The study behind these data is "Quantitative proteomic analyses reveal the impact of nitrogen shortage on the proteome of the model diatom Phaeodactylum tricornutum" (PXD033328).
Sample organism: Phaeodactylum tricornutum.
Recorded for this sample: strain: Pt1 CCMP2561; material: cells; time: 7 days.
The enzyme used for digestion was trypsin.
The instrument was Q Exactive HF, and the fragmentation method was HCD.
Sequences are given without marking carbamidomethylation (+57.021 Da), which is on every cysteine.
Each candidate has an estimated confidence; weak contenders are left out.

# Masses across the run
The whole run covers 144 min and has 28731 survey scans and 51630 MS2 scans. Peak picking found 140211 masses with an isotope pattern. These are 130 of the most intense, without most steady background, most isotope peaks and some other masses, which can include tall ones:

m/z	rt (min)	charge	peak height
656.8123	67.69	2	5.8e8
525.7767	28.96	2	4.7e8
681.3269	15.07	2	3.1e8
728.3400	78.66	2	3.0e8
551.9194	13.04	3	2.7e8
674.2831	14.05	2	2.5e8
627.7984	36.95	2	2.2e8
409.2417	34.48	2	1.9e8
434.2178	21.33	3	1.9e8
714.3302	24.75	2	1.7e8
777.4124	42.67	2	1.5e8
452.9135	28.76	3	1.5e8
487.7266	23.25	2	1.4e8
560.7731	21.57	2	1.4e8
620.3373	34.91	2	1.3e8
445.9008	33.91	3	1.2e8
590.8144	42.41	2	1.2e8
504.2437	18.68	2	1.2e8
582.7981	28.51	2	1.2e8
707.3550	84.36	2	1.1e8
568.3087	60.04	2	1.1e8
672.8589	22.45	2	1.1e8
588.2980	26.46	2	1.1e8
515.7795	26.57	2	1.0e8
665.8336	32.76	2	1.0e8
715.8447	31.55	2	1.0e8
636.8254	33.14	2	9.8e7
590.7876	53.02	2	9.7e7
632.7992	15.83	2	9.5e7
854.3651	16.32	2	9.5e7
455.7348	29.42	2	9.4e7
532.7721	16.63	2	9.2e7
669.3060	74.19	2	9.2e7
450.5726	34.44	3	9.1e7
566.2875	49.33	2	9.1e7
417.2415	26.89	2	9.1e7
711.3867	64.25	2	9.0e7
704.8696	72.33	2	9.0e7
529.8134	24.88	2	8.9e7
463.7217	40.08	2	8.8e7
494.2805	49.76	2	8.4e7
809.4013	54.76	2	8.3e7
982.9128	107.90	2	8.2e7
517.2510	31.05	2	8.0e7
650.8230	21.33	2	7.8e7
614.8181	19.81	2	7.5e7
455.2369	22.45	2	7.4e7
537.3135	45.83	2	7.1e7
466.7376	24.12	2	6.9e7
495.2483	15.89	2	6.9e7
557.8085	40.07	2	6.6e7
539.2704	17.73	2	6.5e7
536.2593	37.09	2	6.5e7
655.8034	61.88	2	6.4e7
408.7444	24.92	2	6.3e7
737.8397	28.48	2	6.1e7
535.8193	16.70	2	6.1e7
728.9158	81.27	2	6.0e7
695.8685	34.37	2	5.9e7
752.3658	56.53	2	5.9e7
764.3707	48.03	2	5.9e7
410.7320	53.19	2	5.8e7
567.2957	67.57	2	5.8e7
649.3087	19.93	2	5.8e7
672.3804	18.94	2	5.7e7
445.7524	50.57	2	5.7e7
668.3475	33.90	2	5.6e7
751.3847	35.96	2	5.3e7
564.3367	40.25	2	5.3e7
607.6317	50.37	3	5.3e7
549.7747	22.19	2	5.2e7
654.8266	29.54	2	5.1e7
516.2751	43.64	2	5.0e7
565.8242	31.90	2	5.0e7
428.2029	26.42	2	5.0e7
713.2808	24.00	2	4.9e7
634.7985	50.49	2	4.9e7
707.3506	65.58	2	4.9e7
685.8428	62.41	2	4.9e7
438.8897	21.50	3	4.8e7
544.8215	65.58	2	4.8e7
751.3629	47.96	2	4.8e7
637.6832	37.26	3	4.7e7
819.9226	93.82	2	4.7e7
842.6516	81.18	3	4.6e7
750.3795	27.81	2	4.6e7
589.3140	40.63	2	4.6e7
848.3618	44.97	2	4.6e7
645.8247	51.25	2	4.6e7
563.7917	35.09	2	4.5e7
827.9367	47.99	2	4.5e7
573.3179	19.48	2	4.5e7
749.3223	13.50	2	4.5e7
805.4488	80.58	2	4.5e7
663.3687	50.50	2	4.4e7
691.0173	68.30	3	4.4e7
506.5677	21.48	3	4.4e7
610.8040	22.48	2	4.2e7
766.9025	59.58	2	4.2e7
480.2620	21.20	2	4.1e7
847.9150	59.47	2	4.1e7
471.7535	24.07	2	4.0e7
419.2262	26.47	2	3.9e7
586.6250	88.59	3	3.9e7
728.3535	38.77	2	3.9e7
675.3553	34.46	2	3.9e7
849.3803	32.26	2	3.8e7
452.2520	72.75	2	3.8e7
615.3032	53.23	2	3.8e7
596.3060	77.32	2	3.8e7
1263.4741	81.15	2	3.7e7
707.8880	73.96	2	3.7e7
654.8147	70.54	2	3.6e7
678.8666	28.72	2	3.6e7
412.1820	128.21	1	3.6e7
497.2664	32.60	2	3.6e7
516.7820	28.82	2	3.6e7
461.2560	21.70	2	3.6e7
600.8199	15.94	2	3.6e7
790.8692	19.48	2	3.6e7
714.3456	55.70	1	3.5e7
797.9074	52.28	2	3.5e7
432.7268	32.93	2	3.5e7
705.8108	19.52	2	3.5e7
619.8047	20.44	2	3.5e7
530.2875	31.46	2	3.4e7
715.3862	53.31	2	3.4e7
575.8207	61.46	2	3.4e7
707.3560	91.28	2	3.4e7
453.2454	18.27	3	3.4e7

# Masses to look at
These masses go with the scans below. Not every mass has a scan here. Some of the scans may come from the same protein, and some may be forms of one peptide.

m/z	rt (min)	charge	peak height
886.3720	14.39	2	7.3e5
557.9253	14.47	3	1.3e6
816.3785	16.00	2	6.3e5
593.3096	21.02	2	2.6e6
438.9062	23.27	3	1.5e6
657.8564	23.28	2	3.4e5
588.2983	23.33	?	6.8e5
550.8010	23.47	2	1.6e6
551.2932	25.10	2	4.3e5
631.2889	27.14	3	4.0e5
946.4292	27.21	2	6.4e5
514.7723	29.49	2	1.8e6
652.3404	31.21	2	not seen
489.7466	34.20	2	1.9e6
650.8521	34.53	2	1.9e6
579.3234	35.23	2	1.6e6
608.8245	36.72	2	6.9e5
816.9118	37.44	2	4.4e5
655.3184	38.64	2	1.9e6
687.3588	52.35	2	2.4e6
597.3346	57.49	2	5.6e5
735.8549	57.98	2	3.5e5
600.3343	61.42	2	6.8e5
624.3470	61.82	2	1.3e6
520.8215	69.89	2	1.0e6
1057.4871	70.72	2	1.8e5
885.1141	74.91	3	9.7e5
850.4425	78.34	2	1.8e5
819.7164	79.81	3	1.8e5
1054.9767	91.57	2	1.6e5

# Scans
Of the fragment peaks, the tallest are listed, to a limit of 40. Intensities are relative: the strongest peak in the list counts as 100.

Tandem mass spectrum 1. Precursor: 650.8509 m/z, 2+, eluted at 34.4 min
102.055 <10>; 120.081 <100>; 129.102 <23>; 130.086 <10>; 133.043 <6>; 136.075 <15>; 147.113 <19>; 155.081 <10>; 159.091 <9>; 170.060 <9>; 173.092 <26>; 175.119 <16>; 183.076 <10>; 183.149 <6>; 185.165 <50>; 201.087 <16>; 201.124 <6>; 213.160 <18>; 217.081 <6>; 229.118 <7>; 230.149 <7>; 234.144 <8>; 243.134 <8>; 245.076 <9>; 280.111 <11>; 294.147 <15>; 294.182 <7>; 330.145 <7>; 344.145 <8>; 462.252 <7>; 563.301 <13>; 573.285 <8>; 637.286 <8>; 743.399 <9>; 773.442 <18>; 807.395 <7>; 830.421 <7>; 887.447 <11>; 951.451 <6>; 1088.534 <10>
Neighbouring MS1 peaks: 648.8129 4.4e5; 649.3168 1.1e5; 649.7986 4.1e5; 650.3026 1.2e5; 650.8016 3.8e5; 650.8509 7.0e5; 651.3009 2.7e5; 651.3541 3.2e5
Peptide call: LVEDAPITVESK
Confidence: firm
Other contenders: none in contention
Annotated peaks:
a2+	185.165
y1-H2O+	129.102
y1+	147.113
y7+	773.442
b2+	213.160
y5+	563.301
imm. E	102.055
y10+	1088.534
y1-NH3+	130.086
internal-VED	344.145
y2+	234.144
y4+	462.252

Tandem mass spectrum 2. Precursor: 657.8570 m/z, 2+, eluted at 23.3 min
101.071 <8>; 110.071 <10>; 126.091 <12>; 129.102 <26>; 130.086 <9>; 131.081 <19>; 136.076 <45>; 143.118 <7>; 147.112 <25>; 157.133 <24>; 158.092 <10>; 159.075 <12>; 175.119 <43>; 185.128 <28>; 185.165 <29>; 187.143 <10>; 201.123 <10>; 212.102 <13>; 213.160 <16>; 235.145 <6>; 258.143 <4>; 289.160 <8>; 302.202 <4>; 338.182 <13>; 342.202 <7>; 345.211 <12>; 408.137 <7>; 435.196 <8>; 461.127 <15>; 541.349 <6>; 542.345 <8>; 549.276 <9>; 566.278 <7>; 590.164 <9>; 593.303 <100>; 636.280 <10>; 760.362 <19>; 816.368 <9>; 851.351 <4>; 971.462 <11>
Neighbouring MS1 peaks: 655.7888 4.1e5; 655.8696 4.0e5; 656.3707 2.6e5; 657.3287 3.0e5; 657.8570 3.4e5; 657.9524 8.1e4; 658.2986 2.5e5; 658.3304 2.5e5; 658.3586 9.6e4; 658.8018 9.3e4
Peptide call: IVEVYHDQAIK
Confidence: good
Other contenders: none in contention
Annotated peaks:
imm. Y	136.076
a2+	185.165
y1-H2O+	129.102
y1+	147.112
b2+	213.160
imm. H	110.071
y1-NH3+	130.086
imm. Q	101.071
b3+	342.202

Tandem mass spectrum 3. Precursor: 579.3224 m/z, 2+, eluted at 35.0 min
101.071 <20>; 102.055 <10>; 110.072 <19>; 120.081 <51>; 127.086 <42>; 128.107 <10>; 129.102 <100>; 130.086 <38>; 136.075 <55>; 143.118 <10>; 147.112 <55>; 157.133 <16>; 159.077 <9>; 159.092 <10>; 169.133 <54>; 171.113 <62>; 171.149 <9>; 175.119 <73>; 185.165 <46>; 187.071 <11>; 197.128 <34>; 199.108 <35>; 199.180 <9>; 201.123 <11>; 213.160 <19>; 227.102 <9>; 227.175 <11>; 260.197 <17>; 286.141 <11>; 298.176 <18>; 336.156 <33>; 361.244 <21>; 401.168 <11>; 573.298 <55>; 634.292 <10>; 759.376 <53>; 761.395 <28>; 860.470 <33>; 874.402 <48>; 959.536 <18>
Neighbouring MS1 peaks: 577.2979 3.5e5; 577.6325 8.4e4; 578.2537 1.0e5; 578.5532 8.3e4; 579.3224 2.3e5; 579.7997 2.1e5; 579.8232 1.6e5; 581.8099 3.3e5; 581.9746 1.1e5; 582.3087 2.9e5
Peptide call: TPVVDGEVTIK
Confidence: firm
Other contenders: none in contention
Annotated peaks:
y1-H2O+	129.102
a2+	171.113
y1+	147.112
y1-NH3+	130.086
b2+	199.108
y8+	860.470
y7+	761.395
y3+	361.244
b3+	298.176
y9+	959.536
y2+	260.197
internal-GEV	286.141
internal-VDGE	401.168
imm. E	102.055

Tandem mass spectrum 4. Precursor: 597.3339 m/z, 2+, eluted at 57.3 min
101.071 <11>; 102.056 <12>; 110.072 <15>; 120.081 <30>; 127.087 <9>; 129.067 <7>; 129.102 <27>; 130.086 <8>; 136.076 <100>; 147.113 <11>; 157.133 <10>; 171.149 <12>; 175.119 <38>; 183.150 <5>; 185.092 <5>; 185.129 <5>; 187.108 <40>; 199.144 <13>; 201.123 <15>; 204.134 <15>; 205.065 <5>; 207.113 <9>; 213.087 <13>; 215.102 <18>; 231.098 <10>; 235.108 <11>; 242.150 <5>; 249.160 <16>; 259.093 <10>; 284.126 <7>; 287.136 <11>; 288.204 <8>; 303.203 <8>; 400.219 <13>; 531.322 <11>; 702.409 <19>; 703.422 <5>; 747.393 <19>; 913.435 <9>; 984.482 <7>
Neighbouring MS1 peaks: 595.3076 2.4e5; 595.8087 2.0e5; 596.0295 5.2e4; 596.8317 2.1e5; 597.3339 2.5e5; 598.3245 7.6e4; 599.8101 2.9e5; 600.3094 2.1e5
Peptide call: DVYIASQLVGK isolated at M+1
Confidence: firm
Other contenders: none in contention
Annotated peaks:
imm. Y	136.076
a2+	187.108
y1-H2O+	129.102
y7+	702.409
b2+	215.102
y2+	204.134
internal-IASQ	400.219
y1+	147.113
internal-ASQ	287.136
imm. Q	101.071
y3+	303.203
y1-NH3+	130.086

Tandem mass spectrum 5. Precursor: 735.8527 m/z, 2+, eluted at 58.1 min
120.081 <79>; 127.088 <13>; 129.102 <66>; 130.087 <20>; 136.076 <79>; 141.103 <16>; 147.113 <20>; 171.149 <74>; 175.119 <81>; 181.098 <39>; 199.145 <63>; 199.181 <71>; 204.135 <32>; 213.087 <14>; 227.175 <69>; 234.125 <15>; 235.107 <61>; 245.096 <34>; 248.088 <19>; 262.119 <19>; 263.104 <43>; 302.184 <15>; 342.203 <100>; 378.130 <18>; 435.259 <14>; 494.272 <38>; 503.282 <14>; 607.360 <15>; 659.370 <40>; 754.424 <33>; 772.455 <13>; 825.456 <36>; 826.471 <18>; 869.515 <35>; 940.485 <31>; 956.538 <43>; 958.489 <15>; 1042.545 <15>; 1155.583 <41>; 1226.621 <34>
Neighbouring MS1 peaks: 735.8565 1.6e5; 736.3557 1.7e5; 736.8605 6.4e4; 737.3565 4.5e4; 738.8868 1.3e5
Peptide call: M[Oxidation]PANTDAFIGYVR
Confidence: firm
Other contenders: none in contention
Annotated peaks:
y1+	175.119
imm. Y	136.076
imm. F	120.081
y10+	1155.583
b2-CH4SO+	181.098
y4+	494.272
y7+	825.456
b2+	245.096
y11+	1226.621
y6+	754.424
y8+	940.485
y5+	607.360

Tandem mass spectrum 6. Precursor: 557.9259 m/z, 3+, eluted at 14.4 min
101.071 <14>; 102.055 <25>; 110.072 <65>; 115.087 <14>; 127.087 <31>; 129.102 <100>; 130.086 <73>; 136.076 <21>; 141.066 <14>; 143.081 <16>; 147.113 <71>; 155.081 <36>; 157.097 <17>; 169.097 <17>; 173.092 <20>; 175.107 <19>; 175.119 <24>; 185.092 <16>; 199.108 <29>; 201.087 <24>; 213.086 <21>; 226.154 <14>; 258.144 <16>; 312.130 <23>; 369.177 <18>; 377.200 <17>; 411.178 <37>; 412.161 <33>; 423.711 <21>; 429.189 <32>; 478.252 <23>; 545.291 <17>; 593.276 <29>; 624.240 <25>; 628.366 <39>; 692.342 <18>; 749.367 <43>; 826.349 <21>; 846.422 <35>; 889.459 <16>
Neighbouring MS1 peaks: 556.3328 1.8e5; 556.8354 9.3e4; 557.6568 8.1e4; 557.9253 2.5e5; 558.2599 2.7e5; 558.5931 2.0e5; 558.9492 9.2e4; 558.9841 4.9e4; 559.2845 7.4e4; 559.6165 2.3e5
Peptide call: QYHPDANPGVDTTEK
Confidence: firm
Other contenders: none in contention
Annotated peaks:
y1-H2O+	129.102
y1-NH3+	130.086
y1+	147.113
imm. H	110.072
y7+	749.367
b3-H2O+	411.178
internal-PG	155.081
y8+	846.422
b3-NH3+	412.161
b3+	429.189
internal-PG-CO	127.087
y5+	593.276
imm. E	102.055
b5-NH3+	624.240
y4+	478.252
b5-H2O++	312.130
b7+	826.349
imm. Y	136.076
internal-PD	213.086
y8++	423.711
y6+	692.342
internal-PGVD	369.177
y3+	377.200
internal-GV	157.097
internal-PD-CO	185.092
y2-H2O+	258.144
a1+	101.071

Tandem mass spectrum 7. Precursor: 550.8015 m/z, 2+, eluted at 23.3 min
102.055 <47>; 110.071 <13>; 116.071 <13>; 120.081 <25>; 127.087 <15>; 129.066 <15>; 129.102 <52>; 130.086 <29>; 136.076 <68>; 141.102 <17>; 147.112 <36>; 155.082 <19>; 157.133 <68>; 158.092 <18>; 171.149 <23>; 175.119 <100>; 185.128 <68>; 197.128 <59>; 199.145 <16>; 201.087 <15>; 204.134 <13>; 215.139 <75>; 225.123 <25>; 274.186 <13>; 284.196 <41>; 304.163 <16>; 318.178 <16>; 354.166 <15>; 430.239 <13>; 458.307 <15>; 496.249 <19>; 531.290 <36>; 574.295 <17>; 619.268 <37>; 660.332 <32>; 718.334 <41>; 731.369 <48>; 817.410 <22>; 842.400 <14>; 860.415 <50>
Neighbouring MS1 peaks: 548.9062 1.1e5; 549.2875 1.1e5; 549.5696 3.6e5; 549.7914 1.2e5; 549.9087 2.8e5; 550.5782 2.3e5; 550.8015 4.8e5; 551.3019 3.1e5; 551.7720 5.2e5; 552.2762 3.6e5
Peptide call: AIVVVGDENGK
Confidence: firm
Other contenders: none in contention
Annotated peaks:
a2+	157.133
b2+	185.128
y1-H2O+	129.102
imm. E	102.055
y7+	718.334
b3+	284.196
y6+	619.268
y1+	147.112
y1-NH3+	130.086
y8+	817.410
y3+	318.178
y2+	204.134
Likely interfering peptide: ELEAENLER/2 at m/z 551.77, with y1+ 175.119, y2+ 304.163, y4+ 531.290, y5+ 660.332, y6+ 731.369, y7+ 860.415

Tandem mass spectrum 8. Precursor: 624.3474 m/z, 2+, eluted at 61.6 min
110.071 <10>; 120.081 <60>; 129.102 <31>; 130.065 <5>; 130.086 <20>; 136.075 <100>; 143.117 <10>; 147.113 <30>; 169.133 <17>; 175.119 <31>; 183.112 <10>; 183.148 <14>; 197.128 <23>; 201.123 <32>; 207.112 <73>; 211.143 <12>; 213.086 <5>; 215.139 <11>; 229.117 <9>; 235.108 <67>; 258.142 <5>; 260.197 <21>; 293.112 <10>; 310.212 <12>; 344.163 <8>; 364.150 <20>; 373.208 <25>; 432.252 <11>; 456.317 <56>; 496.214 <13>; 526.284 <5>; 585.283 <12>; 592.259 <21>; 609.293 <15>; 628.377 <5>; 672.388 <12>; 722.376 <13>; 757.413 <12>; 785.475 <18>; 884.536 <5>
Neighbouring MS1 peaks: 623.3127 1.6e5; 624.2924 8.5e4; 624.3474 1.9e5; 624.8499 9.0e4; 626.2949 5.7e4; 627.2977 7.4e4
Peptide call: AYEVLTDPVLK
Confidence: firm
Other contenders: none in contention
Annotated peaks:
imm. Y	136.075
a2+	207.112
b2+	235.108
y4+	456.317
internal-EV-CO	201.123
y1-H2O+	129.102
y1+	147.113
internal-PV	197.128
y2+	260.197
y1-NH3+	130.086
b3+	364.150
y7+	785.475
internal-PV-CO	169.133
y6+	672.388
internal-PVL	310.212
internal-LT	215.139
internal-YE	293.112
internal-EV	229.117
y8+	884.536
internal-DP	213.086

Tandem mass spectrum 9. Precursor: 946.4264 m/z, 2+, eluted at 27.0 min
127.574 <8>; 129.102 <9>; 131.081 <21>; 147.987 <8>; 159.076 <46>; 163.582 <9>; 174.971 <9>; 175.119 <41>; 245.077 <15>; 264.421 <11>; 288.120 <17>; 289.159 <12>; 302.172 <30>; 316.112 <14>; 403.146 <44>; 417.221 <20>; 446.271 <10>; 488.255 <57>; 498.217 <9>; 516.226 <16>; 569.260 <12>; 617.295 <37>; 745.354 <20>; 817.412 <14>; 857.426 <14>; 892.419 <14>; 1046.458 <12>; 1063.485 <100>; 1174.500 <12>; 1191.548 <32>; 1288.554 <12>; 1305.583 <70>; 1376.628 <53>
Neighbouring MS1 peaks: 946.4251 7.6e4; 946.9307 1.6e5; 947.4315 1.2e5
Peptide call: SAEDLANQGNFQEAQNR
Confidence: firm
Other contenders: none in contention
Annotated peaks:
y9+	1063.485
y11+	1305.583
y4+	488.255
y12+	1376.628
b2+	159.076
b4+	403.146
y1+	175.119
y5+	617.295
y10+	1191.548
a2+	131.081
y6+	745.354
y3+	417.221
b3+	288.120
b5+	516.226
internal-ED	245.077
internal-AED	316.112
y7+	892.419
y11-NH3+	1288.554
y9-NH3+	1046.458
b6-H2O+	569.260
y2+	289.159
y10-NH3+	1174.500
b5-H2O+	498.217

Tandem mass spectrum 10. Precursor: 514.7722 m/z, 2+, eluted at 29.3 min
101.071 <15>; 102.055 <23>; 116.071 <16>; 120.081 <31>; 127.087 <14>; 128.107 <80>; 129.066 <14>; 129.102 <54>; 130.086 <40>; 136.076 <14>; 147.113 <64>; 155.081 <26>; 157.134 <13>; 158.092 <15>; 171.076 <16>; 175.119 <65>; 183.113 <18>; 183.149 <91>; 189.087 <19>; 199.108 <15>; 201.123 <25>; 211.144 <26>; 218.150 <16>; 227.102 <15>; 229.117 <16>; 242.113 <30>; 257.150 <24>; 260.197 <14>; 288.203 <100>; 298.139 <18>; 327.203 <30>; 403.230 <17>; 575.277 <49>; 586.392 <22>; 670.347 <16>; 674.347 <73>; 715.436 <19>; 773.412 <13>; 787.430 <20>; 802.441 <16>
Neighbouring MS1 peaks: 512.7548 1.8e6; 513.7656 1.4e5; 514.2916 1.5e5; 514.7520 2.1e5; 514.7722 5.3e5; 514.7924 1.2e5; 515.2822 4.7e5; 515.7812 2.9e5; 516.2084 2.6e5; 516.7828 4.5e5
Peptide call: SGPIVGDDLR
Confidence: firm
Other contenders: none in contention
Annotated peaks:
y2+	288.203
y6+	674.347
y1+	175.119
y5+	575.277
b3+	242.113
y7+	787.430
y3+	403.230
y1-NH3+	158.092

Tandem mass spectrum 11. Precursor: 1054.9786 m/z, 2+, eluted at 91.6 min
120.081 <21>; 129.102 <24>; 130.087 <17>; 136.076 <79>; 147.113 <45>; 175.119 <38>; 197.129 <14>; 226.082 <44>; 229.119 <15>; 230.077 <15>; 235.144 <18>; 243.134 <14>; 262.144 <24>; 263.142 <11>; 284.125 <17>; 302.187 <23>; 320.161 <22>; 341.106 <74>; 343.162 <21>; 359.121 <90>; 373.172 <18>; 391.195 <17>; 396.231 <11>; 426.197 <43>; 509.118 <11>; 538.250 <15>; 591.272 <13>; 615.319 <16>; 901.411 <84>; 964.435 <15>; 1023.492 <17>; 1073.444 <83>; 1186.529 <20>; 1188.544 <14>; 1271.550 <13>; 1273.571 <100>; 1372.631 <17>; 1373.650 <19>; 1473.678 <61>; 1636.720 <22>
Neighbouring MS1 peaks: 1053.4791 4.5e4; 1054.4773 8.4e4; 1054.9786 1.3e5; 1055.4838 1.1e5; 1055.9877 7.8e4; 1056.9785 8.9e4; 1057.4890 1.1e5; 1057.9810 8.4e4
Peptide call: ENDIYTVSLGDFYAEESR isolated at M+1
Confidence: firm
Other contenders: none in contention
Annotated peaks:
y11+	1273.571
b3+	359.121
y7+	901.411
y9+	1073.444
imm. Y	136.076
b3-H2O+	341.106
y13+	1473.678
b2-H2O+	226.082
y1+	175.119
y14+	1636.720
imm. F	120.081
internal-NDI	343.162
y10+	1186.529
internal-SLGD	373.172
y12+	1372.631
y3+	391.195
internal-ND	230.077
internal-DI	229.119
y5+	591.272

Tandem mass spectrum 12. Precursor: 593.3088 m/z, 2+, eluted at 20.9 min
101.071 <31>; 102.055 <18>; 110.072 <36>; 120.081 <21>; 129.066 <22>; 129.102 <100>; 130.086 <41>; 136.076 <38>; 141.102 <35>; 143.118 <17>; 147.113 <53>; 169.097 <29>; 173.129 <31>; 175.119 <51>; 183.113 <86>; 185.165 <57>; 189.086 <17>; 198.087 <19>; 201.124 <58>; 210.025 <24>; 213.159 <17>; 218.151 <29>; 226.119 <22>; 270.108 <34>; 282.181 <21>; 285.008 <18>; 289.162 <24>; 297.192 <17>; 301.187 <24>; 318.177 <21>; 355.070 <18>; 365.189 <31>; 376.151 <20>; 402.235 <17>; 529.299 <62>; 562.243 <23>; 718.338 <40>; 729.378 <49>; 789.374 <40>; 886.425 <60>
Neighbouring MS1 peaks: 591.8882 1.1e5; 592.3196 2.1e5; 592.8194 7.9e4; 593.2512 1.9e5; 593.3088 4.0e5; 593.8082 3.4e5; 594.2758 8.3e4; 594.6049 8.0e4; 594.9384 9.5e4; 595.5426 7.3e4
Peptide call: VTVPAGVEDGNK
Confidence: firm
Other contenders: none in contention
Annotated peaks:
y1-H2O+	129.102
b2-H2O+	183.113
y9+	886.425
b2+	201.124
y1+	147.113
y1-NH3+	130.086
y7+	718.338
y8+	789.374
a2+	173.129
y5+	562.243
internal-PAG	226.119
y3+	318.177
b3-H2O+	282.181
imm. E	102.055

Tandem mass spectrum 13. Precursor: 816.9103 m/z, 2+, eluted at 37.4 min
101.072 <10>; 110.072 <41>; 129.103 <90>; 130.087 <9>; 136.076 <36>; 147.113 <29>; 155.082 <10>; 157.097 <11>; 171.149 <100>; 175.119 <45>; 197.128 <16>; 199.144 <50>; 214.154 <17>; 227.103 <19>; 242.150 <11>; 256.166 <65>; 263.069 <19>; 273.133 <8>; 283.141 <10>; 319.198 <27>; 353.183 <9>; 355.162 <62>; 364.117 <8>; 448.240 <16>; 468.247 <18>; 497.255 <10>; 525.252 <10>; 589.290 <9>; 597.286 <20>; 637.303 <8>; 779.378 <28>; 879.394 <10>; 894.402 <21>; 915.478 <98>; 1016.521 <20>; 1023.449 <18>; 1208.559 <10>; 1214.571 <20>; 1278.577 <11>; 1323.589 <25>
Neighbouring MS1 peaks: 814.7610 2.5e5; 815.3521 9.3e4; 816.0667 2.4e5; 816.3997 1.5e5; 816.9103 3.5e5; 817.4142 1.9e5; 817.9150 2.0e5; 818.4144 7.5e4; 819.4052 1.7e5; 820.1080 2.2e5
Peptide call: VVGVDM[Oxidation]TPEQLETAK
Confidence: firm
Other contenders: none in contention
Annotated peaks:
a2+	171.149
y8+	915.478
y1-H2O+	129.103
b3+	256.166
internal-PEQ	355.162
b2+	199.144
y1+	147.113
y3+	319.198
y9+	1016.521
internal-PEQLE	597.286
internal-DM[Oxidation]	263.069
internal-PE	227.103
internal-PEQL	468.247
internal-QL-CO	214.154
y4+	448.240
internal-QL	242.150
internal-VG	157.097
y11+	1278.577
imm. Q	101.072
y1-NH3+	130.087
internal-DM[Oxidation]T	364.117

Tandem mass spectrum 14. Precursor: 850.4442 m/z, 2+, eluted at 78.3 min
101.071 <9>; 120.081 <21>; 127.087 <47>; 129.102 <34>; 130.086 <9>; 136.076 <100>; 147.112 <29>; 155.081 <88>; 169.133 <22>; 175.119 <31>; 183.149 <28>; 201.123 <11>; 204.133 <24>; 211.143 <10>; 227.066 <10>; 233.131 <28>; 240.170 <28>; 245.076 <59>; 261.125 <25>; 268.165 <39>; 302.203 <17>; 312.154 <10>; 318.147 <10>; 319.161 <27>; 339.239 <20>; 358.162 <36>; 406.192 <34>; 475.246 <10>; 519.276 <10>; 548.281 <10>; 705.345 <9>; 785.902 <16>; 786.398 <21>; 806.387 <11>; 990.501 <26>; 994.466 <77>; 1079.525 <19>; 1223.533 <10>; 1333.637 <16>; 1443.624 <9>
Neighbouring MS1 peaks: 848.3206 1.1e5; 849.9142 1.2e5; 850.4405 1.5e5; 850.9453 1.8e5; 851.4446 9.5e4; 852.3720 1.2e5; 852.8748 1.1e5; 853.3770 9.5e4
Peptide call: GPIVDEVALTDALSN[Deamidated]GK
Confidence: firm
Other contenders: none in contention
Annotated peaks:
b2+	155.081
a2+	127.087
b3+	268.165
y1-H2O+	129.102
y4+	406.192
y1+	147.112
a3+	240.170
y3+	319.161
y10+	990.501
y2+	204.133
y13+	1333.637
y8+	806.387
y5+	519.276
y7+	705.345
y1-NH3+	130.086

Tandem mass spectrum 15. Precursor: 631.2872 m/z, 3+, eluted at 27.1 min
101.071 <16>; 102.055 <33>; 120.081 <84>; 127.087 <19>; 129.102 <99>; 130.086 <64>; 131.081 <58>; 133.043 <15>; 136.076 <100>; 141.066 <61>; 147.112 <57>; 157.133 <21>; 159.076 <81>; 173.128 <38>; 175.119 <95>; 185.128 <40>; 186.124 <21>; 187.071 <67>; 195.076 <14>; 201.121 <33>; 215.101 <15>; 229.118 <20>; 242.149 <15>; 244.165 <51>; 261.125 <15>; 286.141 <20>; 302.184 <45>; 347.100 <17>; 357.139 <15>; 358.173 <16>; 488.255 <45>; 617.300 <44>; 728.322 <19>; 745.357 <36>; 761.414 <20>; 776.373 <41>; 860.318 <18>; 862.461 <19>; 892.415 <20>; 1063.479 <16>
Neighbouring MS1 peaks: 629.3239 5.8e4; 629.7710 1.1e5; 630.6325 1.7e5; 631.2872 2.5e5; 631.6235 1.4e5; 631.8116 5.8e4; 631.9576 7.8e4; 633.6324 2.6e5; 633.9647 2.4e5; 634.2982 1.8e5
Same neutral mass as scan 9, at another charge and at about the same time. Shared peaks include that scan's b2+, y1+, y4+, y5+, y6+, y7+ and y9+.
Peptide call: SAEDLANQGNFQEAQNR
Confidence: good
Other contenders: none in contention
Annotated peaks:
y1+	175.119
imm. F	120.081
b2+	159.076
b2-H2O+	141.066
a2+	131.081
y4+	488.255
y5+	617.300
y6+	745.357
imm. E	102.055
y7+	892.415
y6-NH3+	728.322
imm. Q	101.071
y9+	1063.479

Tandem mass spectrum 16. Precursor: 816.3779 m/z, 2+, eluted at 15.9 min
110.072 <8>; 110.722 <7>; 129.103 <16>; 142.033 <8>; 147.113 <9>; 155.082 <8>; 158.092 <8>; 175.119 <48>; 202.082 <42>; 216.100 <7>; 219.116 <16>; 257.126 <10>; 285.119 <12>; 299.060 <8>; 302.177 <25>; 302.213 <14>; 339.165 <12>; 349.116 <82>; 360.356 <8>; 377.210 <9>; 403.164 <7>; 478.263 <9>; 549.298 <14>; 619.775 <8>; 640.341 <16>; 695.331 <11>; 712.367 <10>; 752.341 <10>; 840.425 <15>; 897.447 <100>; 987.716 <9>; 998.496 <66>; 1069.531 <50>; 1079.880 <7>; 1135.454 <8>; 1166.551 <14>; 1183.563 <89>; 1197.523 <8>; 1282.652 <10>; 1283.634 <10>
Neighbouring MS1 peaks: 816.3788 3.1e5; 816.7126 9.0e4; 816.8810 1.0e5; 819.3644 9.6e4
Peptide call: SNM[Oxidation]VNATGGAYATTTR isolated at M+1
Confidence: firm
Other contenders: none in contention
Annotated peaks:
y9+	897.447
y12+	1183.563
b3+	349.116
y10+	998.496
y11+	1069.531
y1+	175.119
b2+	202.082
y8+	840.425
y12-NH3+	1166.551
y5+	549.298
b3-CH4SO+	285.119
y6-NH3+	695.331
y13+	1282.652
y6+	712.367
y3+	377.210
y4+	478.263
y1-NH3+	158.092
internal-TGG	216.100

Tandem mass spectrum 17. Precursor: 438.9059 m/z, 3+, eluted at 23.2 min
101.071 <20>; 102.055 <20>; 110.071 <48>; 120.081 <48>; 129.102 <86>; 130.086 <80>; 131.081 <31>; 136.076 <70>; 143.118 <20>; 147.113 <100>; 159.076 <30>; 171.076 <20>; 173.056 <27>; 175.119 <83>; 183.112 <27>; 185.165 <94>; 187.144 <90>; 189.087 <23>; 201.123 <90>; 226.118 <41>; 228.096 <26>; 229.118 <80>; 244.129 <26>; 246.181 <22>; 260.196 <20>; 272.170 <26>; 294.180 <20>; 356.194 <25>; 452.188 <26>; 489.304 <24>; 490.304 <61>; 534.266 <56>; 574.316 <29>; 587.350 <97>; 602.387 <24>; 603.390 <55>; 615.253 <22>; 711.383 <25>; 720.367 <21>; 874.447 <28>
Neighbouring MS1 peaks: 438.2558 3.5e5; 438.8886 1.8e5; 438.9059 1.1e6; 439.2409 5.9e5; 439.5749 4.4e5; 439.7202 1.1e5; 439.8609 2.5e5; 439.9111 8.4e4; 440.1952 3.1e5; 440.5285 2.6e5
Peptide call: IVEVYHDQAIK
Confidence: firm
Other contenders: none in contention
Annotated peaks:
y1+	147.113
a2+	185.165
y1-H2O+	129.102
y1-NH3+	130.086
imm. Y	136.076
imm. H	110.071
y5+	574.316
y7+	874.447
internal-HDQA	452.188
y6+	711.383
y6++	356.194
imm. Q	101.071
y2+	260.196
imm. E	102.055

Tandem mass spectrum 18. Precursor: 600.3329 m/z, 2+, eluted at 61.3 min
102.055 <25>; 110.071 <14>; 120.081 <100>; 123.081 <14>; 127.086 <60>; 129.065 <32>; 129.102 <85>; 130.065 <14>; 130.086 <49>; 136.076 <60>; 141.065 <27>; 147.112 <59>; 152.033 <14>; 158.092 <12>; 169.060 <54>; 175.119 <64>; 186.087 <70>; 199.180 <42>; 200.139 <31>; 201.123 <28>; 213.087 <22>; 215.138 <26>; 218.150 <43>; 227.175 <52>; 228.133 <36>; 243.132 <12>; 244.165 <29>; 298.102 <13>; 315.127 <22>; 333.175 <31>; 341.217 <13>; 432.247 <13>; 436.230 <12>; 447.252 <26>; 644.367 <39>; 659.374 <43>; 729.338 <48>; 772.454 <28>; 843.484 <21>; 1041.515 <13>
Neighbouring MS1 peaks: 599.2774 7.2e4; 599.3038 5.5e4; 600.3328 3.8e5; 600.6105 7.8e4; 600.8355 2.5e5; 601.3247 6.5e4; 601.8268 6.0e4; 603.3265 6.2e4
Peptide call: GQELLNIVDAK
Confidence: firm
Other contenders: none in contention
Annotated peaks:
y1-H2O+	129.102
b2+	186.087
y1+	147.112
b2-NH3+	169.060
y1-NH3+	130.086
y6+	659.374
y2+	218.150
y2-H2O+	200.139
y3+	333.175
y2-NH3+	201.123
y7+	772.454
imm. E	102.055
b3+	315.127
internal-LLN	341.217
y4+	432.247
b3-NH3+	298.102
a2+	158.092

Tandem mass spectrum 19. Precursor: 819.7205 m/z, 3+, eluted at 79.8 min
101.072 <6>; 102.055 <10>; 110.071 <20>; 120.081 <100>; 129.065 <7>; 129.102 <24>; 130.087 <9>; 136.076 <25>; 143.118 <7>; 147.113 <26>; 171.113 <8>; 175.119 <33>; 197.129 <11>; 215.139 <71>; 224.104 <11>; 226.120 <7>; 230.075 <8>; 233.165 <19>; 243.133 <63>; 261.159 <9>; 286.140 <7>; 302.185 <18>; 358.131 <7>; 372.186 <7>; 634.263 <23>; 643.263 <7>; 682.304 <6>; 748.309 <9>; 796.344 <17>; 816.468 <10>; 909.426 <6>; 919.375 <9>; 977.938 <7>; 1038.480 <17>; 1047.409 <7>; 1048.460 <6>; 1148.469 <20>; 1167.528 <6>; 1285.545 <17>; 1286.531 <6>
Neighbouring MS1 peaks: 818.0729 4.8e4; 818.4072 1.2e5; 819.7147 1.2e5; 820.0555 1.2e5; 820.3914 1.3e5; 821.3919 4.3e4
Peptide call: ELFLGDGLVDLHTQGNNPSCDR
Confidence: good
Other contenders: none in contention
Annotated peaks:
imm. F	120.081
a2+	215.139
b2+	243.133
y1+	175.119
y5+	634.263
imm. H	110.071
y10+	1148.469
internal-LF-CO	233.165
y11+	1285.545
a1+	102.055
internal-LF	261.159
y8+	919.375
y6+	748.309
internal-LG	171.113
internal-GDG	230.075
b3-H2O+	372.186
internal-LG-CO	143.118
internal-LGD	286.140
y9+	1047.409
y18++	977.938
y11++	643.263
imm. Q	101.072

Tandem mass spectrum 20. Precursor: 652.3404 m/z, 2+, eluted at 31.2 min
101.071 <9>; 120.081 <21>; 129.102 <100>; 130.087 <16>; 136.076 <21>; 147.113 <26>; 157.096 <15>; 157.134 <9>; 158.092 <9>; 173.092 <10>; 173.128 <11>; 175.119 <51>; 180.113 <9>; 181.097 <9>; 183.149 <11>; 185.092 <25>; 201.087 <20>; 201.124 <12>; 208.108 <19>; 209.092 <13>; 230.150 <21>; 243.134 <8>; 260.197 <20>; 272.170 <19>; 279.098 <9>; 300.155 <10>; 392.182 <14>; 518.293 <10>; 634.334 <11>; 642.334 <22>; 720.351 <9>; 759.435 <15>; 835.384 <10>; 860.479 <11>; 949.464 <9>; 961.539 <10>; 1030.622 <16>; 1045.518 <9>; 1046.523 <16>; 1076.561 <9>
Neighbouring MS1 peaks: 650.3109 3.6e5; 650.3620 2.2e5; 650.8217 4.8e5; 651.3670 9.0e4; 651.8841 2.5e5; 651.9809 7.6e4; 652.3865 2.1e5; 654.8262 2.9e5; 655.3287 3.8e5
Peptide call: QPDTTTQELLR isolated at M+2
Confidence: firm
Other contenders: none in contention
Annotated peaks:
y1+	175.119
parent-H2O++	642.334
b2-H2O+	208.108
y6+	759.435
b2-NH3+	209.092
y7+	860.479
y8+	961.539
y9+	1076.561
a1+	101.071
y1-NH3+	158.092

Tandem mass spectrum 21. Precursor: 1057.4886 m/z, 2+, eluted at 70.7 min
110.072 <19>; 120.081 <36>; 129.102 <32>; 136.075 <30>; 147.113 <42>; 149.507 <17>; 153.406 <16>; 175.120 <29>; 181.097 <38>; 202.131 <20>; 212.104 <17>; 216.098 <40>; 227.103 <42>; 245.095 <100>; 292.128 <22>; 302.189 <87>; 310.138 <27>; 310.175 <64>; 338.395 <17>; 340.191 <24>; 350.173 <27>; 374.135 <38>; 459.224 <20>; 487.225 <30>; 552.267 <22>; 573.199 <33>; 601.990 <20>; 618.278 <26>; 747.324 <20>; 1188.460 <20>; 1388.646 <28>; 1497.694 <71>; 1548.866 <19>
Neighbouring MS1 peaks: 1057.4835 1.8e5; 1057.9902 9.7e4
Peptide call: M[Oxidation]PELEPACEDFGQAVIYK isolated at M+1
Confidence: good
Other contenders: none in contention
Annotated peaks:
b2+	245.095
y13+	1497.694
y2+	310.175
y1+	147.113
b3+	374.135
b2-CH4SO+	181.097
imm. F	120.081
internal-PACED	573.199
y1-H2O+	129.102
b4+	487.225
imm. Y	136.075
b3-CH4SO+	310.138
b5-CH4SO+	552.267
b10+	1188.460
a4+	459.224

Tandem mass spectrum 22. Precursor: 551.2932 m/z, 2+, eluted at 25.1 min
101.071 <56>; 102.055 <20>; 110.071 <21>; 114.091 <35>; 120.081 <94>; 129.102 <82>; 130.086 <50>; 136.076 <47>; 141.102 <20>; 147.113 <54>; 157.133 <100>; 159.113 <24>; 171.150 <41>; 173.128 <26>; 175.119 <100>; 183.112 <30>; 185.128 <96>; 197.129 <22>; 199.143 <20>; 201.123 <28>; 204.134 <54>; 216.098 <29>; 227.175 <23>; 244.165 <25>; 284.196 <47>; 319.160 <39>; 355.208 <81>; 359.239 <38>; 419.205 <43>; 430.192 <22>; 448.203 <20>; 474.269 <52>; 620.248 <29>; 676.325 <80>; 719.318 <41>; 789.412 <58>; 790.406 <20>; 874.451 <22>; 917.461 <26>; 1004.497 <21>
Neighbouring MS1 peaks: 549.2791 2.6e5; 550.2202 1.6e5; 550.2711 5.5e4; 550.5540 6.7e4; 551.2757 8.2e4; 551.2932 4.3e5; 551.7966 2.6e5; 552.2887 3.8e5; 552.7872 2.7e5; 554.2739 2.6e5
Compared with scan 7, this peptide measures about 0.98 Da heavier. Shared peaks include scan 7's b2+, b3+, y1+ and y2+. Shifted by that mass: scan 7's y3+ to 319.160, y6+ to 620.248, y7+ to 719.318.
Peptide call: AIVVVGDEN[Deamidated]GK
Confidence: firm
Other contenders: none in contention
Annotated peaks:
a2+	157.133
b2+	185.128
y1-H2O+	129.102
y2+	204.134
y1+	147.113
y1-NH3+	130.086
b3+	284.196
y7+	719.318
y3+	319.160
y6+	620.248
y9+	917.461
y4-H2O+	430.192
imm. E	102.055
y4+	448.203

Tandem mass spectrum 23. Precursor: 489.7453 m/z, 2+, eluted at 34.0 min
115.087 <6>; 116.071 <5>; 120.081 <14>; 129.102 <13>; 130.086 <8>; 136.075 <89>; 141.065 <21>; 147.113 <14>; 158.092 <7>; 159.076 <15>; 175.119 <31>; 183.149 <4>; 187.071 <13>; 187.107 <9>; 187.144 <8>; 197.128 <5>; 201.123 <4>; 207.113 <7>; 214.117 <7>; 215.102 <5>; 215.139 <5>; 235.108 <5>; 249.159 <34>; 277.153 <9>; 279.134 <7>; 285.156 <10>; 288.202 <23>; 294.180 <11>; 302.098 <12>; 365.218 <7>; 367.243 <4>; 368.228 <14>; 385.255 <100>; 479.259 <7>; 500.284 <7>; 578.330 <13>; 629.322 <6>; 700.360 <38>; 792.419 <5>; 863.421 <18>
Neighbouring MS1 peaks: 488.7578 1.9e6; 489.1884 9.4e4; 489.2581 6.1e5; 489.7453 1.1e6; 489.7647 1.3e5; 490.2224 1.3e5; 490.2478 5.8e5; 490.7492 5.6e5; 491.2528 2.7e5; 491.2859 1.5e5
Peptide call: ADDVVNAFK
Confidence: good
Other contenders: none in contention
Annotated peaks:
a2+	159.076
y1+	147.113
imm. F	120.081
y1-H2O+	129.102
y5+	578.330
b2+	187.071
b3+	302.098
y2+	294.180
internal-VNA	285.156
y2-NH3+	277.153
y1-NH3+	130.086
y4+	479.259
y3+	365.218
y7+	792.419
Likely interfering peptide: IYAEDPLR/2 at m/z 488.76, with y1+ 175.119, y2+ 288.202, y3+ 385.255, y4+ 500.284, y5+ 629.322, y6+ 700.360, y7+ 863.421

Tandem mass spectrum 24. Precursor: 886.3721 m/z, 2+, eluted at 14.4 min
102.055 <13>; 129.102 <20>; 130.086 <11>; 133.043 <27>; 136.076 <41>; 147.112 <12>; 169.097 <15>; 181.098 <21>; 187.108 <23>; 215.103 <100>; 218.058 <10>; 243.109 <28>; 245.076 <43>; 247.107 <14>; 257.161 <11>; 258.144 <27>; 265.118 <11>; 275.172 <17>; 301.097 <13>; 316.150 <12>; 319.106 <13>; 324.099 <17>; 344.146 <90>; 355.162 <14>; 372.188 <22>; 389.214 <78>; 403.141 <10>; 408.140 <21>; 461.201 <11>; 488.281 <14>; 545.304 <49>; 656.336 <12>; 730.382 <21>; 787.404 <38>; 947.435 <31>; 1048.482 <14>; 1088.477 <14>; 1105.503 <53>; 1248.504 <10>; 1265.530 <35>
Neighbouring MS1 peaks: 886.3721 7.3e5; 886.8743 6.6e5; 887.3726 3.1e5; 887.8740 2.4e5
Peptide call: VDEYCGTCGGQGVNQK
Confidence: firm
Other contenders: none in contention
Annotated peaks:
b2+	215.103
b3+	344.146
y3+	389.214
y11+	1105.503
y5+	545.304
internal-DE	245.076
imm. Y	136.076
y8+	787.404
y12+	1265.530
y9+	947.435
internal-NQ	243.109
y2-NH3+	258.144
imm. C(cam)	133.043
a2+	187.108
y3-NH3+	372.188
y7+	730.382
internal-DEY	408.140
y1-H2O+	129.102
y2+	275.172
internal-YC	324.099
y11-NH3+	1088.477
y4+	488.281
y10+	1048.482
internal-CGT-H2O	301.097
imm. E	102.055
internal-CGT	319.106
y1+	147.112
y6-NH3+	656.336
a3+	316.150
y1-NH3+	130.086
y2-H2O+	257.161
internal-CG	218.058
internal-CGGQ	403.141
y12-NH3+	1248.504

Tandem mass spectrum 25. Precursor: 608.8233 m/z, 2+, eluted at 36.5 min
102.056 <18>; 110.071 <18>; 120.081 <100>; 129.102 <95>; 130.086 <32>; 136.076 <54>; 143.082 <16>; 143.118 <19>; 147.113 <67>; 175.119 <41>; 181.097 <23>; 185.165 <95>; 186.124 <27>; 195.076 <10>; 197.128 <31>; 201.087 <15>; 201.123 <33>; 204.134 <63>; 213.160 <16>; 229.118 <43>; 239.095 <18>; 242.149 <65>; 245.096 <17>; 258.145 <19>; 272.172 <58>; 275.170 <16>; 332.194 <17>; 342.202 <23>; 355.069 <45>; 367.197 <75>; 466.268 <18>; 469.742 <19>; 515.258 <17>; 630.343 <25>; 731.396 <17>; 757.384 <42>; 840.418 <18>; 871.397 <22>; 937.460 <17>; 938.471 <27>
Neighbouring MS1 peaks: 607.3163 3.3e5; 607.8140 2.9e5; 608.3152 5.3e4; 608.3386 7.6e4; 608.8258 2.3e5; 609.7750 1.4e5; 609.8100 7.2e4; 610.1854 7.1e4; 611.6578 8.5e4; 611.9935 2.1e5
Peptide call: VLDSDGLEIQK
Confidence: fair
Other contenders: LSGRGREADAGK - speculative
The evidence is split between these peptides.
Annotated peaks (first sequence):
y1-H2O+	129.102
a2+	185.165
y1+	147.113
y1-NH3+	130.086
y2-NH3+	258.145
imm. E	102.056
y2+	275.170
b2+	213.160

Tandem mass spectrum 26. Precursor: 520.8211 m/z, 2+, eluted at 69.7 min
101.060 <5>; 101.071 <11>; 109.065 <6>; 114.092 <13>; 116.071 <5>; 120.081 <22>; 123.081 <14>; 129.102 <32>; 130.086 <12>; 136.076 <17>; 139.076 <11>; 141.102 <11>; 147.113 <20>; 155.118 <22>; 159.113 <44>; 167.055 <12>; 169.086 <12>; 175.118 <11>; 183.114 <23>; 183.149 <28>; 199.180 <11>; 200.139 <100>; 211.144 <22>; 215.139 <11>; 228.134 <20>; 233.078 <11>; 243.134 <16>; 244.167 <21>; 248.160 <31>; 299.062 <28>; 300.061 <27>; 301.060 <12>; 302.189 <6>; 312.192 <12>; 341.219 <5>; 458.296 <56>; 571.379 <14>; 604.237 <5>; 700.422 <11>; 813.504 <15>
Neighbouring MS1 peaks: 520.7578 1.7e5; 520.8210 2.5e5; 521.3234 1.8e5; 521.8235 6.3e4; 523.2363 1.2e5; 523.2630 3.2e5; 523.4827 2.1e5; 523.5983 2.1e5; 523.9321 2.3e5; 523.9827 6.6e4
Peptide call: NLIELPITK
Confidence: firm
Other contenders: none in contention
Annotated peaks:
a2+	200.139
y4+	458.296
y1-H2O+	129.102
y2+	248.160
b2+	228.134
y1+	147.113
y7+	813.504
y5+	571.379
internal-PIT	312.192
y1-NH3+	130.086
y6+	700.422
b3+	341.219

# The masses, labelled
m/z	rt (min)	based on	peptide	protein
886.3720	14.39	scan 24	VDEYCGTCGGQGVNQK	Molecular chaperone DnaJ (A0A8J9S3G5)
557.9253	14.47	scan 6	QYHPDANPGVDTTEK	Molecular chaperone DnaJ (A0A8J9S3G5)
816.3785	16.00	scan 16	SNM[Oxidation]VNATGGAYATTTR isolated at M+1	VWFA domain-containing protein (B7G6X2)
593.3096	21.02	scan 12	VTVPAGVEDGNK	Molecular chaperone DnaJ (A0A8J9S3G5)
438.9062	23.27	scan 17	IVEVYHDQAIK	VWFA domain-containing protein (B7G6X2)
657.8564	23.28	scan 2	IVEVYHDQAIK	VWFA domain-containing protein (B7G6X2)
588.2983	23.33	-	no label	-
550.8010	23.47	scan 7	AIVVVGDENGK	rps5
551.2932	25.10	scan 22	AIVVVGDEN[Deamidated]GK	rps5
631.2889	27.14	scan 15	SAEDLANQGNFQEAQNR	VWFA domain-containing protein (B7G6X2)
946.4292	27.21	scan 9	SAEDLANQGNFQEAQNR	VWFA domain-containing protein (B7G6X2)
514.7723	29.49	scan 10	SGPIVGDDLR	Molecular chaperone DnaJ (A0A8J9S3G5)
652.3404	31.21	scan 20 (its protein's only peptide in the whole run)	QPDTTTQELLR isolated at M+2	Spermine/spermidine synthase (B7GDS3) (rests on one peptide)
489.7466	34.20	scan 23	ADDVVNAFK	rps5
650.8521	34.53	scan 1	LVEDAPITVESK	Arsenite methyltransferase (B7G968)
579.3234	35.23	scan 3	TPVVDGEVTIK	Molecular chaperone DnaJ (A0A8J9S3G5)
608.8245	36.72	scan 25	VLDSDGLEIQK (uncertain)	Thymus-specific serine protease (B7GE70), if the peptide is right
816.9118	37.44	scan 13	VVGVDM[Oxidation]TPEQLETAK	Arsenite methyltransferase (B7G968)
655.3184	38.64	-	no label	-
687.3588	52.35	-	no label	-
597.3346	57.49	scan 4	DVYIASQLVGK isolated at M+1	Arsenite methyltransferase (B7G968)
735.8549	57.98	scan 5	M[Oxidation]PANTDAFIGYVR	VWFA domain-containing protein (B7G6X2)
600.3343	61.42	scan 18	GQELLNIVDAK	D-isomer specific 2-hydroxyacid dehydrogenase NAD-binding domain-containing protein (B7FTZ9)
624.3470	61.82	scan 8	AYEVLTDPVLK	Molecular chaperone DnaJ (A0A8J9S3G5)
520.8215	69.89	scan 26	NLIELPITK	rps5
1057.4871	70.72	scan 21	M[Oxidation]PELEPACEDFGQAVIYK isolated at M+1	Arsenite methyltransferase (B7G968)
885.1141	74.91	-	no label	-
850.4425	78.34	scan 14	GPIVDEVALTDALSN[Deamidated]GK	D-isomer specific 2-hydroxyacid dehydrogenase NAD-binding domain-containing protein (B7FTZ9)
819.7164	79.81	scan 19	ELFLGDGLVDLHTQGNNPSCDR	Thymus-specific serine protease (B7GE70)
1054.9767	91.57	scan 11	ENDIYTVSLGDFYAEESR isolated at M+1	VWFA domain-containing protein (B7G6X2)

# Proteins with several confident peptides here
- Scans 1, 4, 13 and 21: 4 peptides of Arsenite methyltransferase (PHATRDRAFT_39627, B7G968). These scans cover residues 121-131, 135-149, 266-277 and 303-320 of its 410 residues.
- Scans 2, 5, 9, 11, 15, 16 and 17: 5 peptides of VWFA domain-containing protein (PHATRDRAFT_54892, B7G6X2). These scans cover residues 314-324, 326-343, 378-390, 419-435 and 496-511 of its 523 residues.
- Scans 3, 6, 8, 10, 12 and 24: 6 peptides of Molecular chaperone DnaJ (PTTT1_LOCUS7424, A0A8J9S3G5). These scans cover residues 98-112, 119-129, 189-198, 277-292, 298-309 and 366-376 of its 447 residues.
- Scans 7, 22, 23 and 26: 3 peptides of Small ribosomal subunit protein uS5c (rps5, A0T0J5). These scans cover residues 50-60, 68-76 and 85-93 of its 176 residues.
- Scans 14 and 18: 2 peptides of D-isomer specific 2-hydroxyacid dehydrogenase NAD-binding domain-containing protein (PHATRDRAFT_26077, B7FTZ9). These scans cover residues 323-339 and 397-407 of its 410 residues.